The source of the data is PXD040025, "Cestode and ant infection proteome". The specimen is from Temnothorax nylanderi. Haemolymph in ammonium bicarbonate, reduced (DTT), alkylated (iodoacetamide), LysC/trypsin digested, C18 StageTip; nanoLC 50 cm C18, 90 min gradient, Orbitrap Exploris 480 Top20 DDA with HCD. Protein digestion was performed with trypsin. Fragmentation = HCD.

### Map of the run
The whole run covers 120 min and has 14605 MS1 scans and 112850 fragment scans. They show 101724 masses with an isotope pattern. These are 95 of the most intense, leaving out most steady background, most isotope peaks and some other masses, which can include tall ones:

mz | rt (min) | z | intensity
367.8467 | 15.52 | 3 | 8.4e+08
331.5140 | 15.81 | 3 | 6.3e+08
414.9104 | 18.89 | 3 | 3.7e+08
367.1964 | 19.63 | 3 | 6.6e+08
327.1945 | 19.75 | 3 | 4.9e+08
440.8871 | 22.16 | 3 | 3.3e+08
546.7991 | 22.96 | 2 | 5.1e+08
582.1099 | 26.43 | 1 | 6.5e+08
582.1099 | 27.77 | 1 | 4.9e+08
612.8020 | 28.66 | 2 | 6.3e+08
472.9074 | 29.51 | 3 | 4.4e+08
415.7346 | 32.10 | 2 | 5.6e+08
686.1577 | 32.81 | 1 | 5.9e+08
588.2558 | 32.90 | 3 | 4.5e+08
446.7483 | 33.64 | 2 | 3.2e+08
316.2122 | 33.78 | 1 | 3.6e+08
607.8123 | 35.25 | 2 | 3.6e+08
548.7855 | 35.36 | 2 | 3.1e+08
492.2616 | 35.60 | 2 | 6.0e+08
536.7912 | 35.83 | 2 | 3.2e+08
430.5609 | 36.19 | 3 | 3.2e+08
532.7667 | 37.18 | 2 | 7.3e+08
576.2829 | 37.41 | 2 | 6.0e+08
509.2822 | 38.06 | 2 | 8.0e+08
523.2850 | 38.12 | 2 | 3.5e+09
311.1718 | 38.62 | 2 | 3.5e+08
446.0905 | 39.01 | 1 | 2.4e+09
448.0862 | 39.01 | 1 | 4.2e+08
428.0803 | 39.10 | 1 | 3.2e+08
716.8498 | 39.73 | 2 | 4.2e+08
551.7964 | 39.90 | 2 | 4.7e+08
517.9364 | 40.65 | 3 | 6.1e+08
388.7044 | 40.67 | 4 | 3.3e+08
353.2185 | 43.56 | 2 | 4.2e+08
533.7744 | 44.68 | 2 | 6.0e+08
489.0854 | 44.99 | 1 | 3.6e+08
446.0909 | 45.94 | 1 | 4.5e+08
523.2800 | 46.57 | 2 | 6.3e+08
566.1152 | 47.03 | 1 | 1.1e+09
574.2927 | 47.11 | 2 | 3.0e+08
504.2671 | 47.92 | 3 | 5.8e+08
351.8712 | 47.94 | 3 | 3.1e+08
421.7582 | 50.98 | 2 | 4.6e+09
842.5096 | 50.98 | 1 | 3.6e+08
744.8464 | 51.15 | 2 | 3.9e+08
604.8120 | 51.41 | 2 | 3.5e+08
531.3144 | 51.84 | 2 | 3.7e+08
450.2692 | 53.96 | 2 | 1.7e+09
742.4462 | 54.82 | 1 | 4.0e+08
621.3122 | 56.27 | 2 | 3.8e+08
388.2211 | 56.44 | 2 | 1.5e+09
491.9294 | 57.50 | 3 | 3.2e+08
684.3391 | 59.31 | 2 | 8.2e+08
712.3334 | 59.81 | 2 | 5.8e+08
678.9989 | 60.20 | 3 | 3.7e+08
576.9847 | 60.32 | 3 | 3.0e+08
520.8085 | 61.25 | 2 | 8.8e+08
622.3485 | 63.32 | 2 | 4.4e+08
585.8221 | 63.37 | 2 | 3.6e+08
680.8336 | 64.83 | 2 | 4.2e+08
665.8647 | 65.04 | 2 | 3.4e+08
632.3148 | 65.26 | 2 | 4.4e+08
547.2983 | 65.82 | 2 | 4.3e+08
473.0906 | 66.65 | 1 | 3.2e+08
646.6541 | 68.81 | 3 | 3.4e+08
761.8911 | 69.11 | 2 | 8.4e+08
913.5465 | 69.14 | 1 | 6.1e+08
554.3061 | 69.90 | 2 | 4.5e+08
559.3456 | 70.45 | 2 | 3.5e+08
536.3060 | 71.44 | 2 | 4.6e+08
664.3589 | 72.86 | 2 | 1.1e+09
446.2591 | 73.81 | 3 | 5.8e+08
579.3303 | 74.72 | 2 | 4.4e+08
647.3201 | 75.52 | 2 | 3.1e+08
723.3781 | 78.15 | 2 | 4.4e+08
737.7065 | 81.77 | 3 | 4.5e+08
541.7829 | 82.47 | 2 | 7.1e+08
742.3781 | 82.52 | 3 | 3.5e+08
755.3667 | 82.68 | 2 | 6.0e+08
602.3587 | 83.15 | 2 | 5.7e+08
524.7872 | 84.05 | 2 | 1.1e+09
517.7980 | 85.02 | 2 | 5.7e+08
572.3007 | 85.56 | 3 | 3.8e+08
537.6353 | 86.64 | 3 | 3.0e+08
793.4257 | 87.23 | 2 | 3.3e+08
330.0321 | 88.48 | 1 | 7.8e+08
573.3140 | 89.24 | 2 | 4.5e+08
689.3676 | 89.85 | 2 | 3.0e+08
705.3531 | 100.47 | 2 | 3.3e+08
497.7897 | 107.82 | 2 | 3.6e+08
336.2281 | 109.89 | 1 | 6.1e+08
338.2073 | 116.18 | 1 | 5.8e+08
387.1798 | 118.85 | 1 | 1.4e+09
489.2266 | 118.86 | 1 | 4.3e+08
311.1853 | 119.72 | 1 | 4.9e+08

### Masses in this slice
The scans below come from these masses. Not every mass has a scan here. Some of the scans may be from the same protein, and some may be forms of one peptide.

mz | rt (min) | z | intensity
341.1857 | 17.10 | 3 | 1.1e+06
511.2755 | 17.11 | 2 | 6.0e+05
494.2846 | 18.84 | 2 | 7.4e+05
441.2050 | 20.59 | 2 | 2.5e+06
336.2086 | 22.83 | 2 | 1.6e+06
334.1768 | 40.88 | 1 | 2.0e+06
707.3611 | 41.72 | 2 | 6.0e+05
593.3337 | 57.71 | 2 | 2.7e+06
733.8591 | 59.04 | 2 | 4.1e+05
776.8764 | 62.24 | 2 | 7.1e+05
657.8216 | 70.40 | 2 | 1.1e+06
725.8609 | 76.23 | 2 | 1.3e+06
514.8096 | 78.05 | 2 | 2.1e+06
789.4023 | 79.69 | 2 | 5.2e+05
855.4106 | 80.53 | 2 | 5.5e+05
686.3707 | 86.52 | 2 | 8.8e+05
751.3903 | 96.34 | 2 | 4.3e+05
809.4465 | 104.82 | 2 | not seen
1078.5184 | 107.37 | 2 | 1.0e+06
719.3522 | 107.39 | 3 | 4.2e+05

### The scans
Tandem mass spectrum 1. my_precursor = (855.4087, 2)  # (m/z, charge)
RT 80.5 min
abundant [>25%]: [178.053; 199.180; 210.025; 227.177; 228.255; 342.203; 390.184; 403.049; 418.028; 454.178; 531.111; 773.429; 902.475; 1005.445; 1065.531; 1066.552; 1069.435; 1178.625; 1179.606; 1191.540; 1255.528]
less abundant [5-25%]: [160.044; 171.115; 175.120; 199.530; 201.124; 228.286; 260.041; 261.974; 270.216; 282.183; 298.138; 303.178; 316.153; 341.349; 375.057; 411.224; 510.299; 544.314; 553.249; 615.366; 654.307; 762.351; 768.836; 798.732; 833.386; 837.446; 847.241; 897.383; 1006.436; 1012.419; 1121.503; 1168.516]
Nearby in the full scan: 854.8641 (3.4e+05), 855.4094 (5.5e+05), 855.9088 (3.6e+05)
Assignment: LLDLSVGDAGDTVC(cam)M(ox)K
P(correct): 99%
Other possibilities: nothing close
Fragment matches: {"a2": 199.180, "b2": 227.177, "internal DLS": 316.153, "b3": 342.203, "y3-CH4SO": 390.184, "y3": 454.178, "y4": 553.249, "y5": 654.307, "y7-CH4SO": 762.351, "y8-CH4SO": 833.386, "y8": 897.383, "y9": 1012.419, "y10": 1069.435, "y11": 1168.516, "y12-CH4SO": 1191.540, "y12": 1255.528}

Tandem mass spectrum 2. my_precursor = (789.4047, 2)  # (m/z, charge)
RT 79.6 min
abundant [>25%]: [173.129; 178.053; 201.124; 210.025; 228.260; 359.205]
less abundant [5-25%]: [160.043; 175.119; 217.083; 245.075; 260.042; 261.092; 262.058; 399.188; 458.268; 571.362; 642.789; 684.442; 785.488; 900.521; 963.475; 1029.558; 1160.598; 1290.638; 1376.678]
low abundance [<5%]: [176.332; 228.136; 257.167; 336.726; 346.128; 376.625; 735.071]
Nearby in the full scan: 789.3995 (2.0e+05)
Assignment: TVSEMEDTILVPSR picked at isotope +1
P(correct): 99%
Other possibilities: nothing close
Fragment matches: {"a2": 173.129, "y1": 175.119, "b2": 201.124, "internal SE": 217.083, "internal ED": 245.075, "internal EM": 261.092, "internal EDT": 346.128, "y3": 359.205, "b4-H2O": 399.188, "y4": 458.268, "y5": 571.362, "y6": 684.442, "y7": 785.488, "y8": 900.521, "y9": 1029.558, "y10": 1160.598, "y12": 1376.678}

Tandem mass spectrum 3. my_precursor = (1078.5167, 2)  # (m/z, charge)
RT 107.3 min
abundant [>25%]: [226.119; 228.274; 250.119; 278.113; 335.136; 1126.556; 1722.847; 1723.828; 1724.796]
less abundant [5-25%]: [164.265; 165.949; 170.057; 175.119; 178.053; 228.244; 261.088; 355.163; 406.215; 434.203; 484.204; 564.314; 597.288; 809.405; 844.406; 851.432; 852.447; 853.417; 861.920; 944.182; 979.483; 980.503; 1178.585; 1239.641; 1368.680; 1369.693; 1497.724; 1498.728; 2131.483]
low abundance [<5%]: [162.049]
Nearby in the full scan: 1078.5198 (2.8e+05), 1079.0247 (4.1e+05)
Assignment: NYGVPQEEIFQTADLFER
P(correct): 99%
Other possibilities: nothing close
Fragment matches: {"y1": 175.119, "internal PQ": 226.119, "a2": 250.119, "b2-NH3": 261.088, "b2": 278.113, "b3": 335.136, "internal PQE": 355.163, "b4": 434.203, "internal PQEE": 484.204, "y4": 564.314, "internal PQEEI": 597.288, "y7": 851.432, "y14-NH3 2+": 853.417, "y14 2+": 861.920, "y8": 979.483, "y9": 1126.556, "y10": 1239.641, "y11": 1368.680, "y11 isotope": 1369.693, "y12": 1497.724, "y12 isotope": 1498.728, "y14": 1722.847}

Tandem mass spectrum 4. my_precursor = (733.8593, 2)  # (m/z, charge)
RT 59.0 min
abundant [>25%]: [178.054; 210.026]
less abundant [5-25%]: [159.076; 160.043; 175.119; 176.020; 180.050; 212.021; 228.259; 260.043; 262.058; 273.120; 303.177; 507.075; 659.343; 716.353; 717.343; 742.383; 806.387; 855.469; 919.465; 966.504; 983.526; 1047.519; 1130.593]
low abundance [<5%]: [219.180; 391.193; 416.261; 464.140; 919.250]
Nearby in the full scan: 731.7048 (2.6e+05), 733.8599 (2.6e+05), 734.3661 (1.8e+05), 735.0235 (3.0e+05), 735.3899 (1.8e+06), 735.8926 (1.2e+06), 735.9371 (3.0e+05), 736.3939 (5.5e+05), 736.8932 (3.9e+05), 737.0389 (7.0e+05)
Assignment: GTNFQLM(ox)ENIQR
P(correct): 99%
Other possibilities: nothing close
Fragment matches: {"b2": 159.076, "y1": 175.119, "b3": 273.120, "y2": 303.177, "y3": 416.261, "y5": 659.343, "y6-CH4SO": 742.383, "y6": 806.387, "y7-CH4SO": 855.469, "y7": 919.465, "y8-CH4SO": 983.526, "y8": 1047.519, "y9-CH4SO": 1130.593}

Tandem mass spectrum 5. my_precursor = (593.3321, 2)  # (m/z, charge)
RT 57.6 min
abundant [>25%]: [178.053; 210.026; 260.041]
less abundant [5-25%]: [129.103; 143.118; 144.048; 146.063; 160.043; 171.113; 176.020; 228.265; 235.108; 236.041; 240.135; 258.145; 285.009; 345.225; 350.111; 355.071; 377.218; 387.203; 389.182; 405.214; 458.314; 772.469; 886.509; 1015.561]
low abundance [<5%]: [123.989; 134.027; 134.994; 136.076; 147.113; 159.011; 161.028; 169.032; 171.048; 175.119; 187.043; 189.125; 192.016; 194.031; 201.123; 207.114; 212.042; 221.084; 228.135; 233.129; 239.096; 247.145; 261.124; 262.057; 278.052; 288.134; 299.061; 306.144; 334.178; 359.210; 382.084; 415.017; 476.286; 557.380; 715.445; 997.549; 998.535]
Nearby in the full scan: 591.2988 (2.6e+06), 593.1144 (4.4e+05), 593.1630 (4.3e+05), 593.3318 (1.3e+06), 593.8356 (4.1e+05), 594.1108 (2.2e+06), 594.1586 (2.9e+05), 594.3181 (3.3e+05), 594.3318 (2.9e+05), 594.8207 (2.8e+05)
Assignment: AVENGGTVIGLR
P(correct): 99%
Other possibilities: nothing close
Fragment matches: {"a2": 143.118, "b2": 171.113, "y1": 175.119, "y3": 345.225, "y4": 458.314, "y5": 557.380, "y7": 715.445, "y8": 772.469, "y9": 886.509, "y10-H2O": 997.549, "y10-NH3": 998.535, "y10": 1015.561}

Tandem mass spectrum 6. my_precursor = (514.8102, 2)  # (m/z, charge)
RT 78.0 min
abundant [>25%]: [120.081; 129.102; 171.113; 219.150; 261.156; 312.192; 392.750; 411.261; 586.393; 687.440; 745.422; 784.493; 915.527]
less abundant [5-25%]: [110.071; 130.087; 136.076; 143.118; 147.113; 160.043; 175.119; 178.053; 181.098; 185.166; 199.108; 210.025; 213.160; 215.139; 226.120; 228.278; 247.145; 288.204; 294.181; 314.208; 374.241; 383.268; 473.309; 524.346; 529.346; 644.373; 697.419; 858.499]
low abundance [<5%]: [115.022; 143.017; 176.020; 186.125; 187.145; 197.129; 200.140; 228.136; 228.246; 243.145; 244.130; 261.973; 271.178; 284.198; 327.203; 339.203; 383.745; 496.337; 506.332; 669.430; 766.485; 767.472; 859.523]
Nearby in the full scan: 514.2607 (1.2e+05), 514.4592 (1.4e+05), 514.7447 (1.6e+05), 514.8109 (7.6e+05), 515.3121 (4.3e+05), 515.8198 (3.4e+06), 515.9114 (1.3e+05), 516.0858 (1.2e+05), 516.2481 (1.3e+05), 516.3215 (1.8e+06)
Assignment: LGITDQLIR
P(correct): 99%
Other possibilities: nothing close
Fragment matches: {"a2": 143.118, "b2": 171.113, "y1": 175.119, "y2-NH3": 271.178, "b3": 284.198, "y2": 288.204, "y4": 529.346, "y5": 644.373, "y6": 745.422, "y7": 858.499, "y8": 915.527}

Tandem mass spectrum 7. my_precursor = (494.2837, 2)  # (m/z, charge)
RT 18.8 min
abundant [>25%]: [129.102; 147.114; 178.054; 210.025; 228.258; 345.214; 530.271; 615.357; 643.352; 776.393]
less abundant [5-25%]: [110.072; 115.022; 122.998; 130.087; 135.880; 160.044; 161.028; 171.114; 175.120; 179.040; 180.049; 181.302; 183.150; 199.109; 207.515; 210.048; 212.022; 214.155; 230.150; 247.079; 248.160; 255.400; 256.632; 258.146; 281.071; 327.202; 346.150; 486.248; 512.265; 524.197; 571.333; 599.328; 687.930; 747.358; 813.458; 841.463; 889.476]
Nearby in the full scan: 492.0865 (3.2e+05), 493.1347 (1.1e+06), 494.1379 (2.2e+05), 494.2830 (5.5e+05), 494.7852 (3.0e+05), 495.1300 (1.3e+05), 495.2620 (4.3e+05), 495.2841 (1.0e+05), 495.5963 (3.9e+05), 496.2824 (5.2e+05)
Assignment: unassigned

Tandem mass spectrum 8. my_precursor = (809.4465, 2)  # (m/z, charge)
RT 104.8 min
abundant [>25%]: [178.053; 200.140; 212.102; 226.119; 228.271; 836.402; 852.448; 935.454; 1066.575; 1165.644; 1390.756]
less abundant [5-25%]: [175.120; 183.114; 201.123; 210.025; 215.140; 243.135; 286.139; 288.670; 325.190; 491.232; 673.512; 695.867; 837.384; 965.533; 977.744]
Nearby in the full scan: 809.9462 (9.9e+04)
Assignment: NIPQVTLC(cam)LYALGR
P(correct): 95%
Other possibilities: nothing close
Fragment matches: {"y1": 175.120, "a2": 200.140, "b3": 325.190, "y7": 852.448, "y8": 965.533, "y9": 1066.575, "y10": 1165.644, "y12": 1390.756}

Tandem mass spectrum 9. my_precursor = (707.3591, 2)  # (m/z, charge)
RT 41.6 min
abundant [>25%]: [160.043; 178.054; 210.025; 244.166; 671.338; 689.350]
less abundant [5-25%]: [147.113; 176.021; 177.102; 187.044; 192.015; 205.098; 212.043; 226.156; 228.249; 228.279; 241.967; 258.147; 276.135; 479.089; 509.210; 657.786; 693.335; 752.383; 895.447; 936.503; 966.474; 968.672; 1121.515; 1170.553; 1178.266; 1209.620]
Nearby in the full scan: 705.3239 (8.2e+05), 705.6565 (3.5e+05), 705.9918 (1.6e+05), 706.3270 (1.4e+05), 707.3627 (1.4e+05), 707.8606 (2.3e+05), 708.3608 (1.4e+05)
Assignment: GFATTAIHAGQN(deam)PK
P(correct): 65%
Other possibilities: GFATTAIHAGQ(deam)NPK (prob. 10%)
Too few site-determining ions to place the modification firmly.
Fragment matches under the best match: {"y1": 147.113, "a2": 177.102, "b2": 205.098, "y2-H2O": 226.156, "y2": 244.166, "b3": 276.135, "y7": 752.383, "y9": 936.503, "b12": 1170.553, "y12": 1209.620}

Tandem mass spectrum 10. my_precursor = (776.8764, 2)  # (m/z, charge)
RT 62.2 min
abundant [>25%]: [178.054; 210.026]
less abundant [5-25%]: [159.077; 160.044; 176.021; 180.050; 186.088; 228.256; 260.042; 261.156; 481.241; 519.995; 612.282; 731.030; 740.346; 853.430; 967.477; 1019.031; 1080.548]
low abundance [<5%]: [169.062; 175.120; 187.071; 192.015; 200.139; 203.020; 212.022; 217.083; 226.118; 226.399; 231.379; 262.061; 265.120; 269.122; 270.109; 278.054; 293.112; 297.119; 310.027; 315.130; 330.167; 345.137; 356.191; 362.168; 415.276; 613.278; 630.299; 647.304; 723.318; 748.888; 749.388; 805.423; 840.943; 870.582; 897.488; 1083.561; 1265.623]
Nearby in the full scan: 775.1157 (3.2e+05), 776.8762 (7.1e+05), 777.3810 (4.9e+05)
Assignment: ASEGQLNLQMGYNK
P(correct): 99%
Other possibilities: nothing close
Fragment matches: {"b2": 159.077, "y2": 261.156, "b3-H2O": 270.109, "internal EGQ-H2O": 297.119, "internal EGQ": 315.130, "b4": 345.137, "internal QLN": 356.191, "y4": 481.241, "y5": 612.282, "y6-NH3": 723.318, "y6": 740.346, "y7": 853.430, "y8": 967.477, "y9": 1080.548, "y11": 1265.623}

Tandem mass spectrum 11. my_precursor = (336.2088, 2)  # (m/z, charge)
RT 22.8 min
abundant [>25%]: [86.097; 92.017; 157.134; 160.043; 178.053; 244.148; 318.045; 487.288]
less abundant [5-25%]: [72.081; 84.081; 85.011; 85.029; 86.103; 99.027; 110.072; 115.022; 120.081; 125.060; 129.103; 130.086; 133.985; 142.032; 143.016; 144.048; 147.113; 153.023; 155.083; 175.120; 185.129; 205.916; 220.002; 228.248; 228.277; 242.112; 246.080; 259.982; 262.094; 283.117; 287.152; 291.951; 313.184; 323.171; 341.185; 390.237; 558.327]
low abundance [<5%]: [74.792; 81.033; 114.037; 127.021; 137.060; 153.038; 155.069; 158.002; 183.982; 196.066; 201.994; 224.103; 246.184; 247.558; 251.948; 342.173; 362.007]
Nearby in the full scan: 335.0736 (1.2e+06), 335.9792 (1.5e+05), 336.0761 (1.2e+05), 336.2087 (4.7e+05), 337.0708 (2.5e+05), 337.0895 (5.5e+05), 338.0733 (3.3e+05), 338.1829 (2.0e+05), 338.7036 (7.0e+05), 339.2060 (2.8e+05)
Assignment: LAPGSVK
P(correct): 95%
Other possibilities: nothing close
Fragment matches: {"immonium V": 72.081, "immonium K-NH3": 84.081, "immonium L/I": 86.097, "y1-H2O": 129.103, "y1-NH3": 130.086, "y1": 147.113, "a2": 157.134, "b2": 185.129, "internal PGS-H2O": 224.103, "internal PGS": 242.112, "y5 2+": 244.148, "y2": 246.184, "internal PGSV": 341.185, "y4": 390.237, "y5": 487.288, "y6": 558.327}

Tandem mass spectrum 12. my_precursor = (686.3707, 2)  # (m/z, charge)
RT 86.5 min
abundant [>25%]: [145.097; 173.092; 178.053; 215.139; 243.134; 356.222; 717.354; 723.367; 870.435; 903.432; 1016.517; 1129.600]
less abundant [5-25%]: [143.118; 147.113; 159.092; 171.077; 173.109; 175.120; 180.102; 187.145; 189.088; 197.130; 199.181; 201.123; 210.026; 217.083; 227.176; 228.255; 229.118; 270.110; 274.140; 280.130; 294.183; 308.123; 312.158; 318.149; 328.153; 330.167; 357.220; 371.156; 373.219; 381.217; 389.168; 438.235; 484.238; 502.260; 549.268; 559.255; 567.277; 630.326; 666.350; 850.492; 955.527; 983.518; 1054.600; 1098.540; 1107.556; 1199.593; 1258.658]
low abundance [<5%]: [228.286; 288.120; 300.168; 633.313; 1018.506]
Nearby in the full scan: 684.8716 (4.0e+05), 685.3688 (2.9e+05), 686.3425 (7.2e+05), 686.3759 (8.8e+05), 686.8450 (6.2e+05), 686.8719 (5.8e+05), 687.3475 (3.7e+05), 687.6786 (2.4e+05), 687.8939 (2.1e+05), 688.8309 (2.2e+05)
Assignment: IELLWSQEPTR
P(correct): 99%
Other possibilities: nothing close
Fragment matches: {"immonium W": 159.092, "y1": 175.120, "a2": 215.139, "b2": 243.134, "internal EPT": 328.153, "b3": 356.222, "y3": 373.219, "y4": 502.260, "y5": 630.326, "y6": 717.354, "y7": 903.432, "y8": 1016.517, "y9": 1129.600, "y10": 1258.658}
Probable co-eluting peptide: TATDLFGVEGSFK, charge 2, m/z 686.34; its peaks: y1 147.113, b2 173.092, b3 274.140, y2 294.183, y3 381.217, b4 389.168, y4 438.235, y5 567.277, y6 666.350, y7 723.367, y8 870.435, y9 983.518, y11 1199.593

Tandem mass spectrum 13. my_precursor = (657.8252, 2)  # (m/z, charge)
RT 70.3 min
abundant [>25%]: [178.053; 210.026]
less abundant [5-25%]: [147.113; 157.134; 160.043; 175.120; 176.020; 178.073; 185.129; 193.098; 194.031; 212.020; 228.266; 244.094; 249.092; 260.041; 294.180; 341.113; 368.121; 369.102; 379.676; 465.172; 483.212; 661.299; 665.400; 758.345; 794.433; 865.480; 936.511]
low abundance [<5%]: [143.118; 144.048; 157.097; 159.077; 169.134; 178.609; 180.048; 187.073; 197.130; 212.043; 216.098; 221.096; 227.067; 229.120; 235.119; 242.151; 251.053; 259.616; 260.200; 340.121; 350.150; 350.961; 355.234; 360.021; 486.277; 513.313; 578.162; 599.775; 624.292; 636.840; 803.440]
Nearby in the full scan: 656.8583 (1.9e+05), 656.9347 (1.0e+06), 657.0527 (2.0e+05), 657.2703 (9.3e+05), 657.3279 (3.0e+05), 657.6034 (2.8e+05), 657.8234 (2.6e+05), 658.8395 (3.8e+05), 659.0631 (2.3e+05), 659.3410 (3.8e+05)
Assignment: M(ox)TEAAEYLTLR picked at isotope +1
P(correct): 80%
Other possibilities: nothing close
Fragment matches: {"y1": 175.120, "a2": 221.096, "b2": 249.092, "y5": 665.400, "y6": 794.433, "y7": 865.480, "y8": 936.511}

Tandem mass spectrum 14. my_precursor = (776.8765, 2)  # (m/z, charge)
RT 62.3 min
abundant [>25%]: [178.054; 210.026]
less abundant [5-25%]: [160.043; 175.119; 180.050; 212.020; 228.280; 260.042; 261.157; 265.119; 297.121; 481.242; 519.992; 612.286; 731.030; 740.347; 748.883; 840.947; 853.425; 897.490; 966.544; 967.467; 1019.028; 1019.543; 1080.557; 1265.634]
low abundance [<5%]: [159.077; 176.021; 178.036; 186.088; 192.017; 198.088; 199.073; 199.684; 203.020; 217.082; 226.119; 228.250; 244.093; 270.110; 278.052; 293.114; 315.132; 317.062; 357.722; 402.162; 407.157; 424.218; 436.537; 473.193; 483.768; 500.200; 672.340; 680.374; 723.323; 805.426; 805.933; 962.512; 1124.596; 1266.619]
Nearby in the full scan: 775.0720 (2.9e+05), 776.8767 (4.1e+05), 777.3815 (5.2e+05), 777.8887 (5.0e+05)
Same precursor as scan 10 and at about the same time. The peaks in common include scan 10's y2, y4, y5, y6, y7, y8, y9 and y11.
Assignment: ASEGQLNLQMGYNK
P(correct): 99%
Other possibilities: nothing close
Fragment matches: {"b2": 159.077, "y2": 261.157, "b3-H2O": 270.110, "y3": 424.218, "b5": 473.193, "y4": 481.242, "y5": 612.286, "y6-NH3": 723.323, "y6": 740.347, "y7": 853.425, "y8": 967.467, "y9": 1080.557, "y11": 1265.634}

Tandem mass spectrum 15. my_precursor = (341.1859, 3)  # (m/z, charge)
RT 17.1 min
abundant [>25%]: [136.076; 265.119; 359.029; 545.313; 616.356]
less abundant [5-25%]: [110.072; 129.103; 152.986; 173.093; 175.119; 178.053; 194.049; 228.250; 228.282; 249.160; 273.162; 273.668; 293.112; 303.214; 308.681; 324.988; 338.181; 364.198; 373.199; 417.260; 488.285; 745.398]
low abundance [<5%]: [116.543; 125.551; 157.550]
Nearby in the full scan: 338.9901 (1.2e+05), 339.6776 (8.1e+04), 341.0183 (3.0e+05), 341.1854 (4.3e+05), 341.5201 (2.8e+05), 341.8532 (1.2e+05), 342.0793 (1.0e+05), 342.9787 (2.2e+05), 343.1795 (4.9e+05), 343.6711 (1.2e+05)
Assignment: LYEAGANKR
P(correct): 99%
Other possibilities: nothing close
Fragment matches: {"immonium Y": 136.076, "y1": 175.119, "a2": 249.160, "internal YE-CO": 265.119, "y5 2+": 273.162, "internal YE": 293.112, "y2": 303.214, "y6 2+": 308.681, "y7-H2O 2+": 364.198, "y7 2+": 373.199, "y3": 417.260, "y4": 488.285, "y5": 545.313, "y6": 616.356, "y7": 745.398}

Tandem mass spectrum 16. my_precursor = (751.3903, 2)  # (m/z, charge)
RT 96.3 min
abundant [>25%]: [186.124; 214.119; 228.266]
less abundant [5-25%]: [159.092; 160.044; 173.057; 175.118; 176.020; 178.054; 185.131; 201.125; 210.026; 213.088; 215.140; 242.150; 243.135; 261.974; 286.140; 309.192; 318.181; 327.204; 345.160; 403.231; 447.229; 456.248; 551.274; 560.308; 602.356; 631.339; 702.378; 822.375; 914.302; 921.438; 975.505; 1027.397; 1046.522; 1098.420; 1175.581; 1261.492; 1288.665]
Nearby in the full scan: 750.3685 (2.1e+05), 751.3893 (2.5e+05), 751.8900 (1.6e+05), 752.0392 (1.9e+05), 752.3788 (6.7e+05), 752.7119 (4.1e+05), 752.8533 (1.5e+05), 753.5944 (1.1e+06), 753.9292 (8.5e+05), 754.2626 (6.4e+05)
Assignment: NVLEAC(cam)LAALENGK
P(correct): 99%
Other possibilities: nothing close
Fragment matches: {"internal LA": 185.131, "a2": 186.124, "b2": 214.119, "internal LE-CO": 215.140, "internal LE": 243.135, "b3-H2O": 309.192, "y3": 318.181, "b3": 327.204, "internal AC(cam)L": 345.160, "y4": 447.229, "b4": 456.248, "y5": 560.308, "y6": 631.339, "y7": 702.378, "y9": 975.505, "y10": 1046.522, "y11": 1175.581, "y12": 1288.665}

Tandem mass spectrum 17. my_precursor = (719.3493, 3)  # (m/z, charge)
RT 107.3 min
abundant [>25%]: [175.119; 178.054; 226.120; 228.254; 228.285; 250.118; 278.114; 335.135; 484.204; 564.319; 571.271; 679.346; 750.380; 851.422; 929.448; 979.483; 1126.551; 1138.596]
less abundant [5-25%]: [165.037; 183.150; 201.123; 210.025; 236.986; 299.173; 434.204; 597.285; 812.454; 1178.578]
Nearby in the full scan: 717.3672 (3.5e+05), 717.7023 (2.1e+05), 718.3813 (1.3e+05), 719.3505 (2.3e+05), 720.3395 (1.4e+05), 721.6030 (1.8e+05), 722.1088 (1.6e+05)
Same neutral mass as scan 3, at another charge and at about the same time. The peaks in common include scan 3's b2, b3, b4, y1, y4, y7, y8 and y9.
Assignment: NYGVPQEEIFQTADLFER
P(correct): 99%
Other possibilities: nothing close
Fragment matches: {"y1": 175.119, "y3 2+": 226.120, "a2": 250.118, "b2": 278.114, "b3": 335.135, "b4": 434.204, "internal PQEE": 484.204, "y4": 564.319, "internal PQEEI": 597.285, "y5": 679.346, "y6": 750.380, "y7": 851.422, "y8": 979.483, "y9": 1126.551}

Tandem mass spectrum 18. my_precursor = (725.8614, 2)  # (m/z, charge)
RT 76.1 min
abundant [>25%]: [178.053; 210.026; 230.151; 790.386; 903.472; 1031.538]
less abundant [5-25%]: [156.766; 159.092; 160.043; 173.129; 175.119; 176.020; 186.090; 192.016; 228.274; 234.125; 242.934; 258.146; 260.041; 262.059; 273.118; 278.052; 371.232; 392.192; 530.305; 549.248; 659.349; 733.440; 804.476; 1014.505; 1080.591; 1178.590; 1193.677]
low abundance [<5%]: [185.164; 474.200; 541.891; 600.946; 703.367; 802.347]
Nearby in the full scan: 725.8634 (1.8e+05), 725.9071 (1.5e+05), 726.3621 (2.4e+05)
Compared with scan 4, the neutral mass is about 16.00 Da lighter. The peaks in common include scan 4's b3, y1 and y5. Shifted by that mass: that scan's y6 to 790.386, y7 to 903.472, y8 to 1031.538.
Assignment: GTNFQLMENIQR
P(correct): 99%
Other possibilities: nothing close
Fragment matches: {"y1": 175.119, "b3": 273.118, "y4": 530.305, "y5": 659.349, "y6": 790.386, "y7": 903.472, "y8-NH3": 1014.505, "y8": 1031.538, "y9": 1178.590}

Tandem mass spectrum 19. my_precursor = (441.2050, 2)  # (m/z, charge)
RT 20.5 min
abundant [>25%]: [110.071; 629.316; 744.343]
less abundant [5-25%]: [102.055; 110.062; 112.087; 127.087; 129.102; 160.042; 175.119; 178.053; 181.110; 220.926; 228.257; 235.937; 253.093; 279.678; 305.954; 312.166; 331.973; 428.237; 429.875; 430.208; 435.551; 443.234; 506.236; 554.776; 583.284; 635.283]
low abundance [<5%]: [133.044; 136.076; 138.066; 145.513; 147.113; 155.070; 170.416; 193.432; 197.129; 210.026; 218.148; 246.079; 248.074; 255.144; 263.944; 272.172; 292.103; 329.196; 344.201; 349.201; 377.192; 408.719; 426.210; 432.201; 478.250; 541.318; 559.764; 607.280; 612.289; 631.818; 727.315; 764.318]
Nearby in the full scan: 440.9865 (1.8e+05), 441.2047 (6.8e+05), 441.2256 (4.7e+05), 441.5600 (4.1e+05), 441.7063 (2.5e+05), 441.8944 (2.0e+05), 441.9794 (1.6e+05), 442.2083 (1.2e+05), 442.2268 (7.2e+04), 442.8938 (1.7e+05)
Assignment: HDWNGPR
P(correct): 99%
Other possibilities: nothing close
Fragment matches: {"immonium H": 110.071, "immonium R-NH3": 112.087, "y1": 175.119, "b2": 253.093, "y2-NH3": 255.144, "y2": 272.172, "y3-NH3": 312.166, "y3": 329.196, "y4-NH3": 426.210, "parent-H2O 2+": 432.201, "y4": 443.234, "y5-NH3": 612.289, "y5": 629.316, "y6-NH3": 727.315, "y6": 744.343}

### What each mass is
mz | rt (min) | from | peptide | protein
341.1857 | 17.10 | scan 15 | LYEAGANKR | Proteasome subunit alpha type (A0A6J1PUE1)
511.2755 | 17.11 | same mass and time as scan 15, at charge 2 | LYEAGANKR | Proteasome subunit alpha type (A0A6J1PUE1)
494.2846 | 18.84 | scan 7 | unlabelled | -
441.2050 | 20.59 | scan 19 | HDWNGPR | Calponin (A0A6J1QJX5)
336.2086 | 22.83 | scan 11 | LAPGSVK | Calponin (A0A6J1QJX5)
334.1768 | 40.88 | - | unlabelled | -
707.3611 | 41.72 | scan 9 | GFATTAIHAGQN(deam)PK (uncertain) | cystathionine gamma-lyase (A0A6J1RB42), if the peptide is right
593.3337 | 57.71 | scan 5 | AVENGGTVIGLR | Proteasome subunit alpha type (A0A6J1PUE1)
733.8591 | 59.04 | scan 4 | GTNFQLM(ox)ENIQR | Calponin (A0A6J1QJX5)
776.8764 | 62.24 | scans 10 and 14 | ASEGQLNLQMGYNK | Calponin (A0A6J1QJX5)
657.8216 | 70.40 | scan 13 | M(ox)TEAAEYLTLR picked at isotope +1 (uncertain) | Uncharacterized protein LOC112466306 isoform X1 (A0A6J1R636), if the peptide is right
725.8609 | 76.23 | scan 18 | GTNFQLMENIQR | Calponin (A0A6J1QJX5)
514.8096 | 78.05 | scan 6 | LGITDQLIR | cystathionine gamma-lyase (A0A6J1RB42)
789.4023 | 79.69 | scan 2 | TVSEMEDTILVPSR picked at isotope +1 | Uncharacterized protein LOC112466306 isoform X1 (A0A6J1R636)
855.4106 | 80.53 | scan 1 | LLDLSVGDAGDTVC(cam)M(ox)K | Uncharacterized protein LOC112466306 isoform X1 (A0A6J1R636)
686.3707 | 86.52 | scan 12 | IELLWSQEPTR | Uncharacterized protein LOC112466306 isoform X1 (A0A6J1R636)
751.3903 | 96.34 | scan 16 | NVLEAC(cam)LAALENGK | cystathionine gamma-lyase (A0A6J1RB42)
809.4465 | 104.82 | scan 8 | NIPQVTLC(cam)LYALGR | Calponin (A0A6J1QJX5)
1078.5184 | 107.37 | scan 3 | NYGVPQEEIFQTADLFER | Calponin (A0A6J1QJX5)
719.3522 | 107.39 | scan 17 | NYGVPQEEIFQTADLFER | Calponin (A0A6J1QJX5)

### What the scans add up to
- Scans 1, 2 and 12: 3 peptides of Uncharacterized protein LOC112466306 isoform X1 (LOC112466306, A0A6J1R636, Temnothorax curvispinosus). These scans cover residues 41-70 and 98-108 of its 231 residues. Scan 13 may belong here too.
- Scans 3, 4, 8, 10, 11, 14, 17, 18 and 19: 6 peptides of Calponin (LOC112461651, A0A6J1QJX5, Temnothorax curvispinosus). These scans cover residues 50-56, 62-73, 80-97, 99-112, 117-123 and 143-156 of its 172 residues.
- Scans 5 and 15: 2 peptides of Proteasome subunit alpha type (LOC112455667, A0A6J1PUE1, Temnothorax curvispinosus). These scans cover residues 30-41 and 58-66 of its 254 residues.
- Scans 6 and 16: 2 peptides of cystathionine gamma-lyase (LOC112467513, A0A6J1RB42, Temnothorax curvispinosus). These scans cover residues 59-72 and 352-360 of its 383 residues. Scan 9 may belong here too.